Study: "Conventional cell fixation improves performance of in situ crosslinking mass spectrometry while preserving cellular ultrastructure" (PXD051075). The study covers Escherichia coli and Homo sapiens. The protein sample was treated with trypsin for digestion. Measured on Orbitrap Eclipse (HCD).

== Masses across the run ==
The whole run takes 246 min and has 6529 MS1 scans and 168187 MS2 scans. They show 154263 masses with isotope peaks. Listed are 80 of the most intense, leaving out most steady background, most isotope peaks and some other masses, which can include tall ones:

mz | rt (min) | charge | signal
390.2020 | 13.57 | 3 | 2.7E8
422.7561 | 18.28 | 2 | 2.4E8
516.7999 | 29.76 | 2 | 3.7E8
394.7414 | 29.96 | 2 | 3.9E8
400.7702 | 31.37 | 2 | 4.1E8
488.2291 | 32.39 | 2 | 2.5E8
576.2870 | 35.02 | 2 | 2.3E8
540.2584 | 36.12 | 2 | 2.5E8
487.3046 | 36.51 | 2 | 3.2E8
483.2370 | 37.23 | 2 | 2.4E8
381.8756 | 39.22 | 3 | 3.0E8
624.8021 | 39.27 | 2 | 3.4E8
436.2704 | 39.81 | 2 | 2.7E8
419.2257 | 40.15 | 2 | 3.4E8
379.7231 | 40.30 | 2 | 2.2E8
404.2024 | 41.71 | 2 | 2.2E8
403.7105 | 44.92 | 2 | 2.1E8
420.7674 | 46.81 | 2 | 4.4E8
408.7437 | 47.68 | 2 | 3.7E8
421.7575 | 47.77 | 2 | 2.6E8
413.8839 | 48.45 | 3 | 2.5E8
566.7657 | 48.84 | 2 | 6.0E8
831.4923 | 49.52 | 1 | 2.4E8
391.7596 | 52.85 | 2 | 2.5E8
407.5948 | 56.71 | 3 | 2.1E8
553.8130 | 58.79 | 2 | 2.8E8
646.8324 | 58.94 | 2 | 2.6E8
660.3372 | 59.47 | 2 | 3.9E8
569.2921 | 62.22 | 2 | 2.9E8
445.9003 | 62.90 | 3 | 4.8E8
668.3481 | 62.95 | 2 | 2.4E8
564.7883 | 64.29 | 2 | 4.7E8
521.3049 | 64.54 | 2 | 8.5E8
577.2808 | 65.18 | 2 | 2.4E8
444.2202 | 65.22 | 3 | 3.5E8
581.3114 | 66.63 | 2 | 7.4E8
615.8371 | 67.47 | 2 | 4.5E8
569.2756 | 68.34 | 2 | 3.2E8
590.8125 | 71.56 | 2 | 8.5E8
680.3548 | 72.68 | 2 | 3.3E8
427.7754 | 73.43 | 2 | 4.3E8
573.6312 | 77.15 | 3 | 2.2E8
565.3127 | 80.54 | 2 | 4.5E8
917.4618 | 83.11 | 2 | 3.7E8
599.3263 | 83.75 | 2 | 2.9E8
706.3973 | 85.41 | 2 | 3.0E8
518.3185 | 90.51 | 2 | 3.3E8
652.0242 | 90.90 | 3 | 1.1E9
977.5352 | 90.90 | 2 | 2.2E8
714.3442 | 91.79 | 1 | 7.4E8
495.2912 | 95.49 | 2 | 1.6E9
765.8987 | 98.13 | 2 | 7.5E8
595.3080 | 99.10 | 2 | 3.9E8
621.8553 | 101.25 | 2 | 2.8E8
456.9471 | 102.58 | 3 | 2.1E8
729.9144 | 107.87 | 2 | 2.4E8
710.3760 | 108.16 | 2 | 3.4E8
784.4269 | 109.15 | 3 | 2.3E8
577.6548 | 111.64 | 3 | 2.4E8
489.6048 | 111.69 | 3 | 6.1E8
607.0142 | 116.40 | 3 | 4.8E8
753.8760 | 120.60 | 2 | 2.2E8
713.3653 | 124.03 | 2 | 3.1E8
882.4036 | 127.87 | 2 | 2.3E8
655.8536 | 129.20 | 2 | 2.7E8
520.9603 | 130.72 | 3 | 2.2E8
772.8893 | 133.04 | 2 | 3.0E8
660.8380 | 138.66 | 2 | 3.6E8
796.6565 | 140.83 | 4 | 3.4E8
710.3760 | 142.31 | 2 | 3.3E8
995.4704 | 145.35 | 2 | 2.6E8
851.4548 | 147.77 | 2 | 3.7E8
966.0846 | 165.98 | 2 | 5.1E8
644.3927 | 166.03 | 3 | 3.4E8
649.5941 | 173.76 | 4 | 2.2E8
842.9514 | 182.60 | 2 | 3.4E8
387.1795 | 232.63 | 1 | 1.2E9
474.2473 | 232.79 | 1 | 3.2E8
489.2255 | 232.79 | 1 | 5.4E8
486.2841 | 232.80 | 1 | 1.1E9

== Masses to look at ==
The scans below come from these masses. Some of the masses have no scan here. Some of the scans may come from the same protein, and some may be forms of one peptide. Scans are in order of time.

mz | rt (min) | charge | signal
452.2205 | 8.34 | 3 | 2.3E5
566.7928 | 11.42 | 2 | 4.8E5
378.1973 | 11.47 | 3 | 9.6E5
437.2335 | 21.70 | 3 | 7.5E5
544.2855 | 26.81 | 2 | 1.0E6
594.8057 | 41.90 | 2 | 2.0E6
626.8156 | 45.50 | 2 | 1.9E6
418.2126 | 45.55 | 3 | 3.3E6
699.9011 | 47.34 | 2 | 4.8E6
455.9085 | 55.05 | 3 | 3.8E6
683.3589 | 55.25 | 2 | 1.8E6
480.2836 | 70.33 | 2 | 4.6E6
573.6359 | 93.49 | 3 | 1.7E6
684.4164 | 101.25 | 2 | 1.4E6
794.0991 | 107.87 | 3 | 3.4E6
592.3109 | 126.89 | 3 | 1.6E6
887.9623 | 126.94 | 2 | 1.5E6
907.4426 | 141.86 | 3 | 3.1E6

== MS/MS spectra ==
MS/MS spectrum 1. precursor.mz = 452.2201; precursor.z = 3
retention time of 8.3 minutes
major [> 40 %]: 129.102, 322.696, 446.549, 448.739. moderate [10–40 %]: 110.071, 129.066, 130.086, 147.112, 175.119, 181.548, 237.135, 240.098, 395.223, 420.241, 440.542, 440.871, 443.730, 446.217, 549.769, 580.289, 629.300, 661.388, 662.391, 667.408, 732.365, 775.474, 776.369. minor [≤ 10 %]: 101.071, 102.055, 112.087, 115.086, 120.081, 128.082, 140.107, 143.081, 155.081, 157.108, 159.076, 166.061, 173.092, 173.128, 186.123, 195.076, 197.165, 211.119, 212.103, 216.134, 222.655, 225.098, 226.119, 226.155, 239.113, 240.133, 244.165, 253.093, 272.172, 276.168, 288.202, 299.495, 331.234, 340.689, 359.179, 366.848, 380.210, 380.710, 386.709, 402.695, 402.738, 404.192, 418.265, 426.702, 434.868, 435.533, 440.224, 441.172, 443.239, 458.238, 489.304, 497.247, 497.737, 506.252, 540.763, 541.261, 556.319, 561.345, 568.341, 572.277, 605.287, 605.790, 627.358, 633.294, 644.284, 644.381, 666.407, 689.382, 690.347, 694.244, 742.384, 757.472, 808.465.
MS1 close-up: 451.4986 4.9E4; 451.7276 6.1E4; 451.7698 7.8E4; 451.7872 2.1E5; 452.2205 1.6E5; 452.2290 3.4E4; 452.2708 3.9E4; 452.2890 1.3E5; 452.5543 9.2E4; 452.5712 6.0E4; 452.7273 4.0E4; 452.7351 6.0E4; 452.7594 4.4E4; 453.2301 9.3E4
Possible identities:
1) QQSDHDAERLR - very high
Source protein: Plectin (PLEC, Q15149)
Matched peaks: 101.071: a1+ | 102.055: imm(E) | 110.071: imm(H) | 112.087: imm(R-NH3) | 157.108: y1-H2O+ | 175.119: y1+ | 222.655: y3++ | 239.113: b2-H2O+ | 240.098: b2-NH3+ | 288.202: y2+ | 322.696: y5++ | 366.848: y9+++ | 380.210: y6++ | 440.224: y7-NH3++ | 441.172: b4-H2O+ | 446.217: precursor-H2O+++ | 446.549: precursor-NH3+++ | 448.739: y7++ | 497.247: y8-H2O++ | 497.737: y8-NH3++ | 506.252: y8++ | 540.763: y9-H2O++ | 541.261: y9-H2O++ 13C | 549.769: y9++ | 556.319: y4-NH3+ | 605.287: y10-NH3++ | 605.790: y10-NH3++ 13C | 627.358: y5-NH3+ | 644.381: y5+ | 694.244: b6-NH3+ | 742.384: y6-NH3+

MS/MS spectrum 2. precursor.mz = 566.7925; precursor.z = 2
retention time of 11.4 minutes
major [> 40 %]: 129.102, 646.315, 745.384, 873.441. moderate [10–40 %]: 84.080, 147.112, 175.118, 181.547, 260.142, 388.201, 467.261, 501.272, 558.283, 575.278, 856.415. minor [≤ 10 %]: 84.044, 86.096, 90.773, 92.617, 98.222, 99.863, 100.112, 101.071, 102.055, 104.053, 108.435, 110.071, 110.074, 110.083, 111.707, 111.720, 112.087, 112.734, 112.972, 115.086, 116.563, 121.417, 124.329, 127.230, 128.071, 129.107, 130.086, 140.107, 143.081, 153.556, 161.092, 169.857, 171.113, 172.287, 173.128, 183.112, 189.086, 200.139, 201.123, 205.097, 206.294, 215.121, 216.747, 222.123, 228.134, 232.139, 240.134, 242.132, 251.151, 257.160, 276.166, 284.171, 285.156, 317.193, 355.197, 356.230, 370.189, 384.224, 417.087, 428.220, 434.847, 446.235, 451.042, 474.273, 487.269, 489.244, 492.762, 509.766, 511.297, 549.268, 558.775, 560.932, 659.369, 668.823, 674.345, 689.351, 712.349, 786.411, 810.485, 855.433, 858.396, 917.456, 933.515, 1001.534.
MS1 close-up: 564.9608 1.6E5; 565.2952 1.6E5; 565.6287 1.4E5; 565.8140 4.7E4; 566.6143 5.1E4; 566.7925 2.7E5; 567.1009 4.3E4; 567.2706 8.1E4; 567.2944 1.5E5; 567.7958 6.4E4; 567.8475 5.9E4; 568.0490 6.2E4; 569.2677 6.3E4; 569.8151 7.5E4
Possible identities:
1) MKQVAEEAAR - very high
Source protein: Plectin (PLEC, Q15149)
Matched peaks: 84.044: imm(E-H2O) | 84.080: imm(K-NH3) | 101.071: imm(Q) | 102.055: imm(E) | 104.053: imm(M) | 112.087: imm(R-NH3) | 115.086: int(AA-CO) | 143.081: int(AA) | 171.113: int(VA) | 175.118: y1+ | 200.139: int(QV-CO) | 228.134: int(QV) | 242.132: b2-H2O+ | 257.160: int(KQ) | 260.142: b2+ | 317.193: y3+ | 356.230: int(KQV) | 370.189: b3-H2O+ | 388.201: b3+ | 446.235: y4+ | 487.269: b4+ | 492.762: y9-NH3++ | 501.272: y9++ | 558.283: precursor-NH3++ | 575.278: y5+ | 646.315: y6+ | 745.384: y7+ | 855.433: y8-H2O+ | 856.415: y8-NH3+ | 873.441: y8+ | 1001.534: y9+

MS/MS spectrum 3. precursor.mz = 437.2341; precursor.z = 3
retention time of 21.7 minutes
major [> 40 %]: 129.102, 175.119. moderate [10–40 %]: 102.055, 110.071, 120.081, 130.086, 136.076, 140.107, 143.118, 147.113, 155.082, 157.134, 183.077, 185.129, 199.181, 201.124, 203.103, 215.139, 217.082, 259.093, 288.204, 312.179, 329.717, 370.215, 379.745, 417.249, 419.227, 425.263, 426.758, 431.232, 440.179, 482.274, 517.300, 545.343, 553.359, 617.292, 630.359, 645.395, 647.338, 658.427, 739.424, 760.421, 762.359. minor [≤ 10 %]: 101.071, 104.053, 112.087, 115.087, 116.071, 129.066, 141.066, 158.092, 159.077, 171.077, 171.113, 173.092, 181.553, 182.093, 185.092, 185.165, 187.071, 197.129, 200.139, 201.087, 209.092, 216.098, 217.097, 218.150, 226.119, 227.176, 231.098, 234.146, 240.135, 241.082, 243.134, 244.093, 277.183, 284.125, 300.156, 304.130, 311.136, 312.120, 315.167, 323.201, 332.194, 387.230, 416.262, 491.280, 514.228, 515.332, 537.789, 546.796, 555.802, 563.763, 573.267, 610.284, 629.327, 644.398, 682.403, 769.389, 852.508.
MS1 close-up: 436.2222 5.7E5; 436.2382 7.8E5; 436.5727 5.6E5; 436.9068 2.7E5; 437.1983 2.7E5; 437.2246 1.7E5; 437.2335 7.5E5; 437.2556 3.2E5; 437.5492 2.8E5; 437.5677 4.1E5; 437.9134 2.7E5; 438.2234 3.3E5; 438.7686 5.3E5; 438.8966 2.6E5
Possible identities:
1) QAEEIGEKLHR - very high
Source protein: Plectin (PLEC, Q15149)
Matched peaks: 101.071: a1+ | 102.055: imm(E) | 110.071: imm(H) | 112.087: imm(R-NH3) | 158.092: y1-NH3+ | 175.119: y1+ | 182.093: b2-H2O+ | 183.077: b2-NH3+ | 277.183: y4++ | 300.156: int(EIG) | 311.136: b3-H2O+ | 312.120: b3-NH3+ | 312.179: y2+ | 315.167: int(GEK) | 370.215: y6++ | 425.263: y3+ | 426.758: y7++ | 431.232: precursor-H2O+++ | 440.179: b4-H2O+ | 482.274: y8-H2O++ | 491.280: y8++ | 546.796: y9-H2O++ | 553.359: y4+ | 555.802: y9++ | 610.284: b6-H2O+ | 682.403: y5+ | 739.424: y6+ | 852.508: y7+
Looks chimeric with: IIEVSGQK (2+), giving 147.113: y1+ | 227.176: b2+ | 332.194: y3+ | 419.227: y4+ | 647.338: y6+ | 760.421: y7+

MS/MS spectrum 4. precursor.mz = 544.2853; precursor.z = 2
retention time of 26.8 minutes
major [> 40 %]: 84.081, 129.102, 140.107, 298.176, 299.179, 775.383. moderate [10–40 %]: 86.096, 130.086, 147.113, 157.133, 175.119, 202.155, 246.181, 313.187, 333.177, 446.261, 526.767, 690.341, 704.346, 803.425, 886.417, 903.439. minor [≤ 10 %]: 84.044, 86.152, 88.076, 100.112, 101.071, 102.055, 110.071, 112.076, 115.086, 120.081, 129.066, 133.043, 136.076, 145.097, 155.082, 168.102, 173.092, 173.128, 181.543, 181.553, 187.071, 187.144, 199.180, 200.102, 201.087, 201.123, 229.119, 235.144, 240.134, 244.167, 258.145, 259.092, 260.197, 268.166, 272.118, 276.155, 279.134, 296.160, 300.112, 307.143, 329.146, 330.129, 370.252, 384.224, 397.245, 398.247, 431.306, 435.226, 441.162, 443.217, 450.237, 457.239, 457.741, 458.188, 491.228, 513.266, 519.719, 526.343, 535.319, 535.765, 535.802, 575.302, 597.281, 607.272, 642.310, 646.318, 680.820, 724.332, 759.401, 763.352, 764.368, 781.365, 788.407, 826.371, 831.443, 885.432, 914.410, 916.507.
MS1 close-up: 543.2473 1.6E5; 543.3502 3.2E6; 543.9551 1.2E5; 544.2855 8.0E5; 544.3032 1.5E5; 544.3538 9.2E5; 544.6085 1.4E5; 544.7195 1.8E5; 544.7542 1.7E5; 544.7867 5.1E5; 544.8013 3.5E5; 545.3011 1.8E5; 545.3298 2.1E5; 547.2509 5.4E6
Possible identities:
1) K(+56.03)QAEEIGEK - high
Source protein: Plectin (PLEC, Q15149)
Matched peaks: 84.044: imm(E-H2O) | 84.081: imm(K-NH3) | 86.096: imm(L/I) | 101.071: imm(Q) | 102.055: imm(E) | 129.102: y1-H2O+ | 130.086: y1-NH3+ | 147.113: y1+ | 157.133: a1+ | 258.145: y2-H2O+ | 276.155: y2+ | 296.160: b2-NH3+ | 313.187: b2+ | 329.146: int(QAE) | 330.129: int(AEE) | 333.177: y3+ | 384.224: b3+ | 443.217: y8-H2O++ | 446.261: y4+ | 458.188: int(QAEE) | 513.266: b4+ | 575.302: y5+ | 642.310: b5+ | 704.346: y6+ | 775.383: y7+ | 885.432: y8-H2O+ | 886.417: y8-NH3+ | 903.439: y8+

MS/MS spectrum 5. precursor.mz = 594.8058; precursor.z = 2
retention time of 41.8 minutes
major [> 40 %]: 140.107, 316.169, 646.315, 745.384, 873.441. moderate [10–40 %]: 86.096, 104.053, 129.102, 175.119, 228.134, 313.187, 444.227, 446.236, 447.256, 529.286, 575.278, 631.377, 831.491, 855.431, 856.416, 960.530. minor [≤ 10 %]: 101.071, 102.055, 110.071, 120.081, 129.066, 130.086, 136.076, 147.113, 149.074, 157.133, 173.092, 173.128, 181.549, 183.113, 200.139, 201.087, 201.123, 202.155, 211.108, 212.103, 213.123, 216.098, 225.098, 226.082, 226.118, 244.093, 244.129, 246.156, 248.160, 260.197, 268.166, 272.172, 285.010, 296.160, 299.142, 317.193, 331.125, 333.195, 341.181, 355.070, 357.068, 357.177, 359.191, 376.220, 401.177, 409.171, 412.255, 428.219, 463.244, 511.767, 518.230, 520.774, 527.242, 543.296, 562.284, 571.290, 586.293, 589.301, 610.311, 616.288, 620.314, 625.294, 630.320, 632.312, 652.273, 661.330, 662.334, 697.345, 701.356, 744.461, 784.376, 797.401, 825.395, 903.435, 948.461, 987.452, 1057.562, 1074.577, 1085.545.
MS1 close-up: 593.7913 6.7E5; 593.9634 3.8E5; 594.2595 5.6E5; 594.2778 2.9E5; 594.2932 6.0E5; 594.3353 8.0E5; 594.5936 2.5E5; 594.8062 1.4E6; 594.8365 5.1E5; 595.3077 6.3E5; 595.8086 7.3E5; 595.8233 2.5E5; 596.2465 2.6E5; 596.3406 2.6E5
Compared with scan 2, the neutral mass is about 56.03 Da heavier. Recurring here: that scan's y1+, y3+, y4+, y5+, y6+, y7+ and y8+. Shifted by that mass, divided by the ion's charge: scan 2's b2+ to 316.169, b3+ to 444.227, b4+ to 543.296, y9+ to 1057.562, y9++ to 529.286.
Possible identities:
1) MK(+56.03)QVAEEAAR - high
Source protein: Plectin (PLEC, Q15149)
Matched peaks: 101.071: imm(Q) | 102.055: imm(E) | 104.053: imm(M) | 173.092: int(AE-CO) | 175.119: y1+ | 200.139: int(QV-CO) | 201.087: int(AE) | 228.134: int(QV) | 246.156: y2+ | 299.142: b2-NH3+ | 313.187: int(K(+56.03)Q) | 316.169: b2+ | 317.193: y3+ | 412.255: int(K(+56.03)QV) | 444.227: b3+ | 446.236: y4+ | 520.774: y9-NH3++ | 529.286: y9++ | 543.296: b4+ | 575.278: y5+ | 586.293: precursor-NH3++ | 646.315: y6+ | 745.384: y7+ | 855.431: y8-H2O+ | 856.416: y8-NH3+ | 873.441: y8+ | 1057.562: y9+

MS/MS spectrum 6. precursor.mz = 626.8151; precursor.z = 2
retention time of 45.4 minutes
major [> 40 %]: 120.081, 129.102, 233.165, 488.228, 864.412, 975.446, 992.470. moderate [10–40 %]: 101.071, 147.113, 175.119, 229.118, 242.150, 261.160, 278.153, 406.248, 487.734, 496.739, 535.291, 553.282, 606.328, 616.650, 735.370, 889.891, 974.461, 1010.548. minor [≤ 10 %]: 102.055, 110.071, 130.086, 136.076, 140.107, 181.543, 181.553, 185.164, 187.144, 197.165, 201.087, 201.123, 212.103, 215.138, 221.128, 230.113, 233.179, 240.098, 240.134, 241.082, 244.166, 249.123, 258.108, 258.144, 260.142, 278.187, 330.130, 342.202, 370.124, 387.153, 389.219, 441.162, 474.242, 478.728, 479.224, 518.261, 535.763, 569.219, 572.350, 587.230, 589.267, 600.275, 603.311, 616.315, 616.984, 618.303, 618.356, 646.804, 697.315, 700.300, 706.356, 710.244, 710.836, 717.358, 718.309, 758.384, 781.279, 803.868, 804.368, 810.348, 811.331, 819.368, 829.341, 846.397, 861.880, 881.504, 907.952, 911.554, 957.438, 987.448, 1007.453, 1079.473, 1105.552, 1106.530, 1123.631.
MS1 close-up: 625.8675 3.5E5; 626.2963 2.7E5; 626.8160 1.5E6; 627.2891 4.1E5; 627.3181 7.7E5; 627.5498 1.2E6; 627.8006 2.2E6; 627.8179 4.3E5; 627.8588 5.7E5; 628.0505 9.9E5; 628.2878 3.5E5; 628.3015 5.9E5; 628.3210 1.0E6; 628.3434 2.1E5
Possible identities:
1) FLQEEAEKMK - very high
Source protein: Plectin (PLEC, Q15149)
Matched peaks: 101.071: imm(Q) | 102.055: imm(E) | 120.081: imm(F) | 129.102: y1-H2O+ | 130.086: y1-NH3+ | 147.113: y1+ | 201.087: int(EA) | 230.113: int(QE-CO) | 233.165: a2+ | 240.098: int(QE-H2O) | 240.134: int(EK-H2O) | 242.150: int(LQ) | 258.108: int(QE) | 258.144: int(EK) | 260.142: y2-H2O+ | 261.160: b2+ | 278.153: y2+ | 330.130: int(EEA) | 387.153: int(QEE) | 389.219: b3+ | 406.248: y3+ | 487.734: y8-H2O++ | 488.228: y8-NH3++ | 496.739: y8++ | 518.261: b4+ | 535.291: y4+ | 553.282: y9++ | 606.328: y5+ | 618.303: precursor-NH3++ | 717.358: y6-H2O+ | 735.370: y6+ | 846.397: y7-H2O+ | 864.412: y7+ | 974.461: y8-H2O+ | 975.446: y8-NH3+ | 992.470: y8+ | 1105.552: y9+

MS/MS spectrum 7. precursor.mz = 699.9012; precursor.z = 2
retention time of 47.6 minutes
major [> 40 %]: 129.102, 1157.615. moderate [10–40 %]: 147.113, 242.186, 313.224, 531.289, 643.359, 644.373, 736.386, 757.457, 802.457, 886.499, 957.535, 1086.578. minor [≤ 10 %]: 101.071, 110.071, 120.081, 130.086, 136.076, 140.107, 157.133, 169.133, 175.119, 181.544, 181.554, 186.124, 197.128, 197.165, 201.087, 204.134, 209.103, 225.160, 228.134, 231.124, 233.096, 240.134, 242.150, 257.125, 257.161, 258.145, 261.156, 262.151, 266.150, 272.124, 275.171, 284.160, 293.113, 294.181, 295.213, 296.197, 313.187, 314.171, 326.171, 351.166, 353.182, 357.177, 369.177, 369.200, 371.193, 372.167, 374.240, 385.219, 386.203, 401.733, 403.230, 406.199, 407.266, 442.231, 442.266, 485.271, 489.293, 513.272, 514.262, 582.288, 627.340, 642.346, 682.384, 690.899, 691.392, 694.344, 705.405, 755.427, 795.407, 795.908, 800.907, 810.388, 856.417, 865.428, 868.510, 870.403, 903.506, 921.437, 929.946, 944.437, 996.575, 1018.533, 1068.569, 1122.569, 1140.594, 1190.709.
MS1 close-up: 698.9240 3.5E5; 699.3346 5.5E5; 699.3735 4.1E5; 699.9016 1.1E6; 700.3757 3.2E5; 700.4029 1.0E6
Possible identities:
1) LKAEAELLQQQK - very high
Source protein: Plectin (PLEC, Q15149)
Matched peaks: 101.071: imm(Q) | 129.102: y1-H2O+ | 130.086: y1-NH3+ | 147.113: y1+ | 201.087: int(AE) | 225.160: b2-NH3+ | 242.150: int(LQ) | 242.186: b2+ | 257.125: int(QQ) | 257.161: y2-H2O+ | 258.145: y2-NH3+ | 272.124: int(AEA) | 275.171: y2+ | 295.213: b3-H2O+ | 296.197: b3-NH3+ | 313.224: b3+ | 314.171: int(AEL) | 385.219: y3-H2O+ | 386.203: y3-NH3+ | 403.230: y3+ | 442.266: b4+ | 514.262: y4-NH3+ | 531.289: y4+ | 627.340: y5-NH3+ | 642.346: b6+ | 643.359: y11++ | 644.373: y5+ | 690.899: precursor-H2O++ | 691.392: precursor-NH3++ | 755.427: b7+ | 757.457: y6+ | 868.510: b8+ | 886.499: y7+ | 957.535: y8+ | 996.575: b9+ | 1068.569: y9-H2O+ | 1086.578: y9+ | 1140.594: y10-NH3+ | 1157.615: y10+

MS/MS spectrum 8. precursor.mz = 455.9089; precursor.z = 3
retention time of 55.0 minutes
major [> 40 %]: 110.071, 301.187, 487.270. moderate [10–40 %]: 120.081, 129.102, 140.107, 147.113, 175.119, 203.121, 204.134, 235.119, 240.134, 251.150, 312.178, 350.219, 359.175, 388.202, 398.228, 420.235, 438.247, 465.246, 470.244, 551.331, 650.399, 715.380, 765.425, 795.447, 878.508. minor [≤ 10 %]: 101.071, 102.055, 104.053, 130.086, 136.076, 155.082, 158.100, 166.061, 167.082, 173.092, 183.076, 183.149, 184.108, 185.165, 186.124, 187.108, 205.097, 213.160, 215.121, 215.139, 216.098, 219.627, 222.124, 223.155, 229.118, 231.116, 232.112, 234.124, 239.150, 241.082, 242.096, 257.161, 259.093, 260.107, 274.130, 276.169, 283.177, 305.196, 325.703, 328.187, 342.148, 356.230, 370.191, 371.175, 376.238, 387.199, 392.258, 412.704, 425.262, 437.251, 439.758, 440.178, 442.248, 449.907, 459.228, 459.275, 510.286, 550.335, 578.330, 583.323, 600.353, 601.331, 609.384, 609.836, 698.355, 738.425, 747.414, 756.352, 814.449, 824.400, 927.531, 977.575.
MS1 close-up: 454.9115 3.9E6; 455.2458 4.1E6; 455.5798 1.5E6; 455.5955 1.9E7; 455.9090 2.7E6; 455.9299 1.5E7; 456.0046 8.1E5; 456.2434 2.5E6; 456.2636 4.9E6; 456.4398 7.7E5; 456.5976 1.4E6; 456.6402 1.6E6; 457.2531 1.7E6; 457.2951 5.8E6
Possible identities:
1) QAEEIGEK(+56.03)LHR - low
Source protein: Plectin (PLEC, Q15149), if the peptide is right
Matched peaks: 101.071: a1+ | 102.055: imm(E) | 110.071: imm(H) | 175.119: y1+ | 183.076: b2-NH3+ | 305.196: y4++ | 312.178: y2+ | 398.228: y6++ | 425.262: y3+ | 440.178: b4-H2O+ | 449.907: precursor-H2O+++ | 510.286: y8-H2O++ | 609.384: y4+ | 738.425: y5+ | 795.447: y6+

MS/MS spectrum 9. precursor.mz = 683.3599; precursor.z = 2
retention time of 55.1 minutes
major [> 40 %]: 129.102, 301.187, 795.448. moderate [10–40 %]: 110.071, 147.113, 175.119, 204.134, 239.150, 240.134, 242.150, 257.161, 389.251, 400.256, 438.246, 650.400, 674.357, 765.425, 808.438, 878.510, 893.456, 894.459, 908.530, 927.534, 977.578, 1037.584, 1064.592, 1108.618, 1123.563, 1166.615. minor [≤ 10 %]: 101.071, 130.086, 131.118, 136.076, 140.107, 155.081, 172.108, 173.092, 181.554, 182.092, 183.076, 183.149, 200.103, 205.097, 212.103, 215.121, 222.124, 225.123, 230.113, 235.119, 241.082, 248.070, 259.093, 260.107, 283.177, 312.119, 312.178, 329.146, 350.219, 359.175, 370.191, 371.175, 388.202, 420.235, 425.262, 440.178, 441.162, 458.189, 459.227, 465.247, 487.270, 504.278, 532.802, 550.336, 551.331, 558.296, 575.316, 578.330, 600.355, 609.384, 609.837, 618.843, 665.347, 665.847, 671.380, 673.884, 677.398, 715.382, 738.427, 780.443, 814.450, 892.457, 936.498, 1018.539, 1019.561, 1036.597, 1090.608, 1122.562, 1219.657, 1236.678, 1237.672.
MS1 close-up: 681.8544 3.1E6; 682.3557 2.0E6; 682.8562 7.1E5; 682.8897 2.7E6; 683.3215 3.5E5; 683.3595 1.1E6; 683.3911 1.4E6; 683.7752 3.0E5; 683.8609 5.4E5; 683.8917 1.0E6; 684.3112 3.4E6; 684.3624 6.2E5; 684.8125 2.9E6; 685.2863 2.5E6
Relative to scan 3, the neutral mass is about 56.02 Da heavier. The peaks in common include scan 3's y1+, y2+ and y3+. Shifted by that mass: scan 3's y4+ to 609.384, y5+ to 738.427, y6+ to 795.448, y7+ to 908.530.
Possible identities:
1) QAEEIGEK(+56.03)LHR - high
Source protein: Plectin (PLEC, Q15149)
Matched peaks: 101.071: a1+ | 110.071: imm(H) | 172.108: a2+ | 175.119: y1+ | 182.092: b2-H2O+ | 183.076: b2-NH3+ | 200.103: b2+ | 312.119: b3-NH3+ | 312.178: y2+ | 329.146: b3+ | 425.262: y3+ | 440.178: b4-H2O+ | 441.162: b4-NH3+ | 458.189: b4+ | 609.384: y4+ | 674.357: precursor-H2O++ | 738.427: y5+ | 795.448: y6+ | 908.530: y7+ | 1019.561: y8-H2O+ | 1037.584: y8+ | 1166.615: y9+

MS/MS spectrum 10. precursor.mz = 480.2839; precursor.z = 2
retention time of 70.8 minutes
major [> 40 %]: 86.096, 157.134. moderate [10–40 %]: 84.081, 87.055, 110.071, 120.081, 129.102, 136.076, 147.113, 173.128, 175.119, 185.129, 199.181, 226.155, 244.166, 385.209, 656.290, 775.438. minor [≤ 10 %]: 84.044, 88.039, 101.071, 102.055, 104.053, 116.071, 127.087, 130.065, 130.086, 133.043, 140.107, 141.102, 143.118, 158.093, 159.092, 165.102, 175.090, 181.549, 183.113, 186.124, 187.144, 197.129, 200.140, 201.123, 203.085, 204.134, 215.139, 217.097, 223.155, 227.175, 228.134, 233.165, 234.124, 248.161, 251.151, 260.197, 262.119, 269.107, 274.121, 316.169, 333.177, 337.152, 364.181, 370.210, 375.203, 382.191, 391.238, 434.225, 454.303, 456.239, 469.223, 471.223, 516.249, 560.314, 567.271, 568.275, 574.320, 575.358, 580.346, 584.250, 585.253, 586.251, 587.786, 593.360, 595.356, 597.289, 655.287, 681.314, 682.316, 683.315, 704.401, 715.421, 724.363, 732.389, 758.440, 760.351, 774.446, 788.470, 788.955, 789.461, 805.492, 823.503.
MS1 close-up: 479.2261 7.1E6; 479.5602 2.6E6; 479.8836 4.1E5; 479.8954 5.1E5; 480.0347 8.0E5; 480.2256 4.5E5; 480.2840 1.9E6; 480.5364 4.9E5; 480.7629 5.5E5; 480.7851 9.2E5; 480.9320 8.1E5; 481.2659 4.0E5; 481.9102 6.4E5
Possible identities:
1) ALAEK(+56.03)MLK - high
Source protein: Plectin (PLEC, Q15149)
Matched peaks: 84.044: imm(E-H2O) | 84.081: imm(K-NH3) | 86.096: imm(L/I) | 102.055: imm(E) | 104.053: imm(M) | 129.102: y1-H2O+ | 130.086: y1-NH3+ | 147.113: y1+ | 157.134: a2+ | 185.129: b2+ | 260.197: y2+ | 385.209: b4+ | 391.238: y3+ | 516.249: int(AEK(+56.03)M) | 575.358: y4+ | 704.401: y5+ | 775.438: y6+

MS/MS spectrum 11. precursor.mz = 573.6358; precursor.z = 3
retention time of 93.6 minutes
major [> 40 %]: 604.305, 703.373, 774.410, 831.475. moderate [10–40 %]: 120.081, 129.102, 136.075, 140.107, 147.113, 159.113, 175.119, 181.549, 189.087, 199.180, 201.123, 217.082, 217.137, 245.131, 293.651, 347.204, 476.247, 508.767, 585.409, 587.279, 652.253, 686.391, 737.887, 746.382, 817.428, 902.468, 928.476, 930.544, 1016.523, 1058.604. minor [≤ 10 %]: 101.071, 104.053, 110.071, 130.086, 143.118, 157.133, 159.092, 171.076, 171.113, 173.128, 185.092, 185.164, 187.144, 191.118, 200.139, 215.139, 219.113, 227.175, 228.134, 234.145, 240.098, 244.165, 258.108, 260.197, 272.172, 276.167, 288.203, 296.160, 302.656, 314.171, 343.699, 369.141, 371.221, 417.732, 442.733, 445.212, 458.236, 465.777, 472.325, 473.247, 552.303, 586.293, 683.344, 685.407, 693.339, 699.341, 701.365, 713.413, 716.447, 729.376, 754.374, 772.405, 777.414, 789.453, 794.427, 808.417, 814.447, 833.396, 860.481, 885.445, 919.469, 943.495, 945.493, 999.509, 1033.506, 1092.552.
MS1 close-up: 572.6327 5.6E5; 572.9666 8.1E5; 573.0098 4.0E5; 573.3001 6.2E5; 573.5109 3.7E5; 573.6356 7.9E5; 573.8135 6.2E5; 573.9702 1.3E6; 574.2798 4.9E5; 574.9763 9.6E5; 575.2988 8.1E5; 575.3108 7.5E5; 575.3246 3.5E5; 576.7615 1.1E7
Possible identities:
1) MLKEK(+56.03)MQAVQEATR - high
2) MLK(+56.03)EKMQAVQEATR - very low
Source protein: Plectin (PLEC, Q15149)
Matched peaks for the first candidate: 101.071: imm(Q) | 104.053: imm(M) | 143.118: int(AV-CO) | 171.113: int(AV) | 175.119: y1+ | 200.139: int(VQ-CO) | 217.137: a2+ | 228.134: int(VQ) | 240.098: int(QE-H2O) | 245.131: b2+ | 258.108: int(QE) | 276.167: y2+ | 293.651: y5-H2O++ | 296.160: int(EK(+56.03)-H2O) | 302.656: y5++ | 314.171: int(EK(+56.03)) | 343.699: b5++ | 347.204: y3+ | 442.733: y8-H2O++ | 445.212: int(EK(+56.03)M) | 458.236: y4-H2O+ | 473.247: b7++ | 476.247: y4+ | 508.767: b8++ | 586.293: y5-H2O+ | 587.279: y5-NH3+ | 604.305: y5+ | 686.391: b5+ | 703.373: y6+ | 729.376: y12-NH3++ | 737.887: y12++ | 774.410: y7+ | 794.427: y13++ | 817.428: b6+ | 885.445: y8-NH3+ | 902.468: y8+ | 945.493: b7+ | 999.509: b8-NH3+ | 1016.523: b8+ | 1033.506: y9+

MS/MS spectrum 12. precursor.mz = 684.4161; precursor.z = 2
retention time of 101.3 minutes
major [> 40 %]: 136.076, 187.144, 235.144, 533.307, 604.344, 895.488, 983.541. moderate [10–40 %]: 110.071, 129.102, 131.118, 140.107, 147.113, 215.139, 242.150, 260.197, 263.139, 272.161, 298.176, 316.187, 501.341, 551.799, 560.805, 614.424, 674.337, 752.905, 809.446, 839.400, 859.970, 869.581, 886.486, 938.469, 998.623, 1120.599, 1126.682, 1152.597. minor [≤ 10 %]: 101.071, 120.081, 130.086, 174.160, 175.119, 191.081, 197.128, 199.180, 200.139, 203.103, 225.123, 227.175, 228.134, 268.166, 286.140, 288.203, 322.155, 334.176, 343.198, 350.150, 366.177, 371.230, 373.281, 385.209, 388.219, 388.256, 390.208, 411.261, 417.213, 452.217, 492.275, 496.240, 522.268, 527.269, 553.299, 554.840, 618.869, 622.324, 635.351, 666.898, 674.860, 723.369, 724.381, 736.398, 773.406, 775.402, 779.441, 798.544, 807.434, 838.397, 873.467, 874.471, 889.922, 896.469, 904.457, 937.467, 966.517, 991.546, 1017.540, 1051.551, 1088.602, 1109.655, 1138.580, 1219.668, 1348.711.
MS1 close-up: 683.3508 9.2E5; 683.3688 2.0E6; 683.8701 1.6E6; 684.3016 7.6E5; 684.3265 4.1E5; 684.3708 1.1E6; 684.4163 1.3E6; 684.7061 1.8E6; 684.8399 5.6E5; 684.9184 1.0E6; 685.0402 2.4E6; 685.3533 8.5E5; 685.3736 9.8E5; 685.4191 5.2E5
Possible identities:
1) LQQEAK(+56.03)LLQLK - low
Source protein: Plectin (PLEC, Q15149), if the peptide is right
Matched peaks: 101.071: imm(Q) | 129.102: y1-H2O+ | 130.086: y1-NH3+ | 147.113: y1+ | 225.123: b2-NH3+ | 242.150: b2+ | 260.197: y2+ | 371.230: y3-NH3+ | 388.256: y3+ | 501.341: y4+ | 554.840: y9-H2O++ | 614.424: y5+ | 618.869: y10-H2O++ | 736.398: b6-H2O+ | 798.544: y6+ | 869.581: y7+ | 998.623: y8+ | 1109.655: y9-NH3+ | 1126.682: y9+

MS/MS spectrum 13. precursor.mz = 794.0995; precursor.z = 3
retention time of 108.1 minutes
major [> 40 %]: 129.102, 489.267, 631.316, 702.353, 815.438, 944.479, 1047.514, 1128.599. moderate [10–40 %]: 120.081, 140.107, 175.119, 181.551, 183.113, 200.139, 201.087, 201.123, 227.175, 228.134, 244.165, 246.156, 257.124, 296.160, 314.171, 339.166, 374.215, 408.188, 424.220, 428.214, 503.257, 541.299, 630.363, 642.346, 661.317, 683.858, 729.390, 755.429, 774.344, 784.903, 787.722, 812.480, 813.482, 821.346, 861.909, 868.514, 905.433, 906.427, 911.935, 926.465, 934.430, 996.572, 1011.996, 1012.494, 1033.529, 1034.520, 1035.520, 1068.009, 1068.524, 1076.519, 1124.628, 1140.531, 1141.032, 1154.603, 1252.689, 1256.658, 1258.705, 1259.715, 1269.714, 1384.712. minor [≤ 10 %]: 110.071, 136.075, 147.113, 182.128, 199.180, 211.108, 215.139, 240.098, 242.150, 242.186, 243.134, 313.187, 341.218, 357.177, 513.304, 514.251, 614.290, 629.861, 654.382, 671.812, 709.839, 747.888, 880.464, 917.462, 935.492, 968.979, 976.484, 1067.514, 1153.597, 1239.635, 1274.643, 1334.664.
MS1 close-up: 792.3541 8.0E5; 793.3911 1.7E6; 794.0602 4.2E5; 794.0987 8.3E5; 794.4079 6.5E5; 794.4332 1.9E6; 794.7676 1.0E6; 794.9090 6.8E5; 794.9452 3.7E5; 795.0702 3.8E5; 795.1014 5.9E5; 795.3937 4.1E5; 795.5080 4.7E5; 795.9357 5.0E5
Relative to scan 7, the neutral mass is about 981.49 Da heavier. The peaks in common include scan 7's b2+, b6+, b7+, b8+ and b9+. Shifted by that mass: that scan's y1+ to 1128.599 (y9+ here), y2+ to 1256.658 (y10+ here), y3+ to 1384.712 (y11+ here).
Possible identities:
1) LKAEAELLQQQK(+56.03)ELAQEQAR - high
Source protein: Plectin (PLEC, Q15149)
Matched peaks: 175.119: y1+ | 242.186: b2+ | 246.156: y2+ | 296.160: int(AEL-H2O) | 313.187: int(LAQ) | 314.171: int(AEL) | 374.215: y3+ | 503.257: y4+ | 513.304: b5+ | 614.290: y5-NH3+ | 631.316: y5+ | 642.346: b6+ | 683.858: y11-H2O++ | 702.353: y6+ | 747.888: y12-H2O++ | 755.429: b7+ | 815.438: y7+ | 868.514: b8+ | 926.465: y8-H2O+ | 944.479: y8+ | 996.572: b9+ | 1124.628: b10+ | 1128.599: y9+ | 1239.635: y10-NH3+ | 1252.689: b11+ | 1256.658: y10+ | 1384.712: y11+

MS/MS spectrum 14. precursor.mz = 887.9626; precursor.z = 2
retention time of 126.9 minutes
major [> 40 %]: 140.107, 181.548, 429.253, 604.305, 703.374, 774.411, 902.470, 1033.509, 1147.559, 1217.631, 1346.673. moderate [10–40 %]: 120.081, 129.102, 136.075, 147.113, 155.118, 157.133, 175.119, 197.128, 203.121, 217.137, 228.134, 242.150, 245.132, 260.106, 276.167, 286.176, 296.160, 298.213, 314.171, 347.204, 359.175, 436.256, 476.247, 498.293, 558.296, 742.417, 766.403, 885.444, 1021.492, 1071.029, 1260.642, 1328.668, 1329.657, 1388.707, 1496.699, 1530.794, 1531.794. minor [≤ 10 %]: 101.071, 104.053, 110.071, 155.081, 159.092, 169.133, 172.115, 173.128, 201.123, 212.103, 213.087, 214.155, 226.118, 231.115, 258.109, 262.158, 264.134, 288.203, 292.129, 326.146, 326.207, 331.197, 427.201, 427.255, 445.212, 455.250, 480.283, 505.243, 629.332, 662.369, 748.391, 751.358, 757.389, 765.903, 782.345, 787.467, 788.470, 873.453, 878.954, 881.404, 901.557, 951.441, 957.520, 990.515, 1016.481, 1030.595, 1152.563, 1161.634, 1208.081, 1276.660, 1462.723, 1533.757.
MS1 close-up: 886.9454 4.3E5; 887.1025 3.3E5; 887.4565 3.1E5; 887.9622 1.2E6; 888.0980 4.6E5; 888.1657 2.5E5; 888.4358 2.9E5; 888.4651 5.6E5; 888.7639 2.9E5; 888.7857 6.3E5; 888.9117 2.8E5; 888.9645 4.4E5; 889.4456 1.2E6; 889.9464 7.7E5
Relative to scan 11, the neutral mass is about 56.03 Da heavier. Recurring here: scan 11's y2+, y3+, y4+, y5+, y6+, y7+, y8+ and y9+. Moved by the same mass, divided by the ion's charge: that scan's b5+ to 742.417, b6+ to 873.453, y12++ to 765.903.
Possible identities:
1) MLK(+56.03)EK(+56.03)MQAVQEATR - high
Source protein: Plectin (PLEC, Q15149)
Matched peaks: 101.071: imm(Q) | 104.053: imm(M) | 175.119: y1+ | 217.137: a2+ | 228.134: int(VQ) | 245.132: b2+ | 258.109: int(QE) | 260.106: int(MQ) | 276.167: y2+ | 286.176: int(K(+56.03)E-CO) | 296.160: int(K(+56.03)E-H2O) | 298.213: int(LK(+56.03)) | 314.171: int(K(+56.03)E) | 347.204: y3+ | 427.201: int(EK(+56.03)M-H2O) | 427.255: int(LK(+56.03)E) | 429.253: b3+ | 445.212: int(EK(+56.03)M) | 476.247: y4+ | 480.283: int(K(+56.03)EK(+56.03)-H2O) | 498.293: int(K(+56.03)EK(+56.03)) | 558.296: b4+ | 604.305: y5+ | 629.332: int(K(+56.03)EK(+56.03)M) | 703.374: y6+ | 742.417: b5+ | 757.389: y7-NH3+ | 765.903: y12++ | 766.403: y12++ 13C | 774.411: y7+ | 873.453: b6+ | 878.954: precursor-H2O++ | 885.444: y8-NH3+ | 902.470: y8+ | 1016.481: y9-NH3+ | 1033.509: y9+ | 1217.631: y10+ | 1328.668: y11-H2O+ | 1329.657: y11-NH3+ | 1346.673: y11+ | 1530.794: y12+ | 1531.794: y12+ 13C

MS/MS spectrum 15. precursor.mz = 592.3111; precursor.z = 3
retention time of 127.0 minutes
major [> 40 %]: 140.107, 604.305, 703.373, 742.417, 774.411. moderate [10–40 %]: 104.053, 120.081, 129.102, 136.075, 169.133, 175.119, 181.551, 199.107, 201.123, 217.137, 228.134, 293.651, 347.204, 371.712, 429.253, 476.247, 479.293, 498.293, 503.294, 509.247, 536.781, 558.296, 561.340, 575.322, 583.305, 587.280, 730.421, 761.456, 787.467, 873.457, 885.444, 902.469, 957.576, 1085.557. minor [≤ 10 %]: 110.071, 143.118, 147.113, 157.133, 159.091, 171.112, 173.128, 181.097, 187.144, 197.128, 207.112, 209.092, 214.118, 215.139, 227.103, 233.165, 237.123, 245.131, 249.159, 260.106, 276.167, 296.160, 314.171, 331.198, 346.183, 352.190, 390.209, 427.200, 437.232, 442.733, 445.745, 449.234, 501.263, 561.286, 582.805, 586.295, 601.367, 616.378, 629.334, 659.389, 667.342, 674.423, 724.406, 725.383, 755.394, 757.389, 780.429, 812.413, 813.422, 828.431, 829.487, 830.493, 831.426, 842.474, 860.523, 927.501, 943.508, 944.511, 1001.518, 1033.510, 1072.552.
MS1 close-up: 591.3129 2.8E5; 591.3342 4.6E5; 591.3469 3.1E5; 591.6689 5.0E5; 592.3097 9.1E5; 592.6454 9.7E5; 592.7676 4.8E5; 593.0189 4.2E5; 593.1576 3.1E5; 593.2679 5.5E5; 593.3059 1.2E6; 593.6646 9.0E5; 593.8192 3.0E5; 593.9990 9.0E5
Same neutral mass as scan 14, in a different charge state and at about the same time. Recurring here: that scan's y2+, y3+, y4+, y5+, y6+, y7+, y8+ and y9+.
Possible identities:
1) MLK(+56.03)EK(+56.03)MQAVQEATR - low
Source protein: Plectin (PLEC, Q15149), if the peptide is right
Matched peaks: 104.053: imm(M) | 143.118: int(AV-CO) | 171.112: int(AV) | 175.119: y1+ | 217.137: a2+ | 228.134: int(VQ) | 245.131: b2+ | 260.106: int(MQ) | 276.167: y2+ | 293.651: y5-H2O++ | 296.160: int(K(+56.03)E-H2O) | 314.171: int(K(+56.03)E) | 347.204: y3+ | 352.190: y6++ | 371.712: b5++ | 429.253: b3+ | 437.232: b6++ | 442.733: y8-H2O++ | 476.247: y4+ | 498.293: int(K(+56.03)EK(+56.03)) | 501.263: b7++ | 536.781: b8++ | 558.296: b4+ | 586.295: y5-H2O+ | 587.280: y5-NH3+ | 604.305: y5+ | 629.334: int(K(+56.03)EK(+56.03)M) | 703.373: y6+ | 724.406: b5-H2O+ | 725.383: b5-NH3+ | 742.417: b5+ | 757.389: y7-NH3+ | 774.411: y7+ | 873.457: b6+ | 885.444: y8-NH3+ | 902.469: y8+ | 1001.518: b7+ | 1033.510: y9+ | 1072.552: b8+

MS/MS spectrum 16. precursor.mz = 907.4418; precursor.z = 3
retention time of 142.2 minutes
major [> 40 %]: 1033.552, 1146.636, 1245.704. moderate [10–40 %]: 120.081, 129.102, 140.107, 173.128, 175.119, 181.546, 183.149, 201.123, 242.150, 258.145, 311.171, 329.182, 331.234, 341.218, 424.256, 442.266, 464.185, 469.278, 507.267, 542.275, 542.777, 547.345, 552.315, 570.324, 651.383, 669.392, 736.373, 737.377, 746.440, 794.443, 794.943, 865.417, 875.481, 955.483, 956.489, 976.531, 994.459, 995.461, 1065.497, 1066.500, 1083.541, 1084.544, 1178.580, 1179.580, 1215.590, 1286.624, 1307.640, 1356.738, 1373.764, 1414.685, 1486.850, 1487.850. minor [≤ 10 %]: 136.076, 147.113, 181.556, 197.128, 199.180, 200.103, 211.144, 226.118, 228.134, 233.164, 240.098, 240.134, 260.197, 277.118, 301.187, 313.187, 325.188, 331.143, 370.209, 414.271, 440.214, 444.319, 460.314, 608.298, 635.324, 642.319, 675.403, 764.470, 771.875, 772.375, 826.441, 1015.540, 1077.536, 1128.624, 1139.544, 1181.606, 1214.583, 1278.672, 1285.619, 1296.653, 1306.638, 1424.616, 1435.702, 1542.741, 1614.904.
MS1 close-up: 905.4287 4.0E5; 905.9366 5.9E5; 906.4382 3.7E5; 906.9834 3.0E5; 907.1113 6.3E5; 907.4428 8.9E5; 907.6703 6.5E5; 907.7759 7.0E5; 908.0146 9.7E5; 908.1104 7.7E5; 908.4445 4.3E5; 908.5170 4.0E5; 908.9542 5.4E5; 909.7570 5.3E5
Possible identities:
1) RLQEDK(+57.02)EQMAQQLAEETQGFQR - moderate
2) RLQEDKE(+57.02)QMAQQLAEETQGFQR - very low
Source protein: Plectin (PLEC, Q15149), if the peptide is right
Matched peaks for the first candidate: 120.081: imm(F) | 175.119: y1+ | 507.267: y4+ | 542.777: b8++ | 608.298: b9++ | 635.324: y5+ | 642.319: b5+ | 736.373: y6+ | 771.875: b12++ | 772.375: b12++ 13C | 865.417: y7+ | 956.489: b7+ | 994.459: y8+ | 995.461: y8+ 13C | 1065.497: y9+ | 1066.500: y9+ 13C | 1084.544: b8+ | 1178.580: y10+ | 1215.590: b9+ | 1286.624: b10+ | 1306.638: y11+ | 1307.640: y11+ 13C | 1414.685: b11+ | 1542.741: b12+

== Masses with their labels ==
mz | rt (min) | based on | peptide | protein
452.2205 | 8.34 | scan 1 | QQSDHDAERLR | PLEC
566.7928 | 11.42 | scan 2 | MKQVAEEAAR | PLEC
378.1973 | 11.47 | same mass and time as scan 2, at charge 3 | MKQVAEEAAR | PLEC
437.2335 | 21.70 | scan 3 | QAEEIGEKLHR | PLEC
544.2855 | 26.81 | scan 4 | K(+56.03)QAEEIGEK | PLEC
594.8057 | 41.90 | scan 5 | MK(+56.03)QVAEEAAR | PLEC
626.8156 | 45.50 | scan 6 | FLQEEAEKMK | PLEC
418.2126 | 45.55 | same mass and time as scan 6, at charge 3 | FLQEEAEKMK | PLEC
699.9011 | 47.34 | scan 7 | LKAEAELLQQQK | PLEC
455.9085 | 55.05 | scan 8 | QAEEIGEK(+56.03)LHR (only a guess) | PLEC, if the peptide is right
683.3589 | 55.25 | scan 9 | QAEEIGEK(+56.03)LHR | PLEC
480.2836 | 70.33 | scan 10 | ALAEK(+56.03)MLK | PLEC
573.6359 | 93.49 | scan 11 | MLKEK(+56.03)MQAVQEATR (site uncertain) | PLEC
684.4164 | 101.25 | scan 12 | LQQEAK(+56.03)LLQLK (only a guess) | PLEC, if the peptide is right
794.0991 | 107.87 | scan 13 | LKAEAELLQQQK(+56.03)ELAQEQAR | PLEC
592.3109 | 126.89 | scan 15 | MLK(+56.03)EK(+56.03)MQAVQEATR (uncertain) | PLEC, if the peptide is right
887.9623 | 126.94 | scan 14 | MLK(+56.03)EK(+56.03)MQAVQEATR | PLEC
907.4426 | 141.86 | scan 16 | RLQEDK(+57.02)EQMAQQLAEETQGFQR (uncertain) | PLEC, if the peptide is right

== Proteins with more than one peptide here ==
- Scans 1, 2, 3, 4, 5, 6, 7, 9, 10, 11, 13 and 14: 9 peptides of Plectin (PLEC, Q15149). These scans cover residues 2402-2419, 2443-2481, 2545-2556 and 2576-2586 of its 4684 residues. Scans 8, 12, 15 and 16 may belong here too.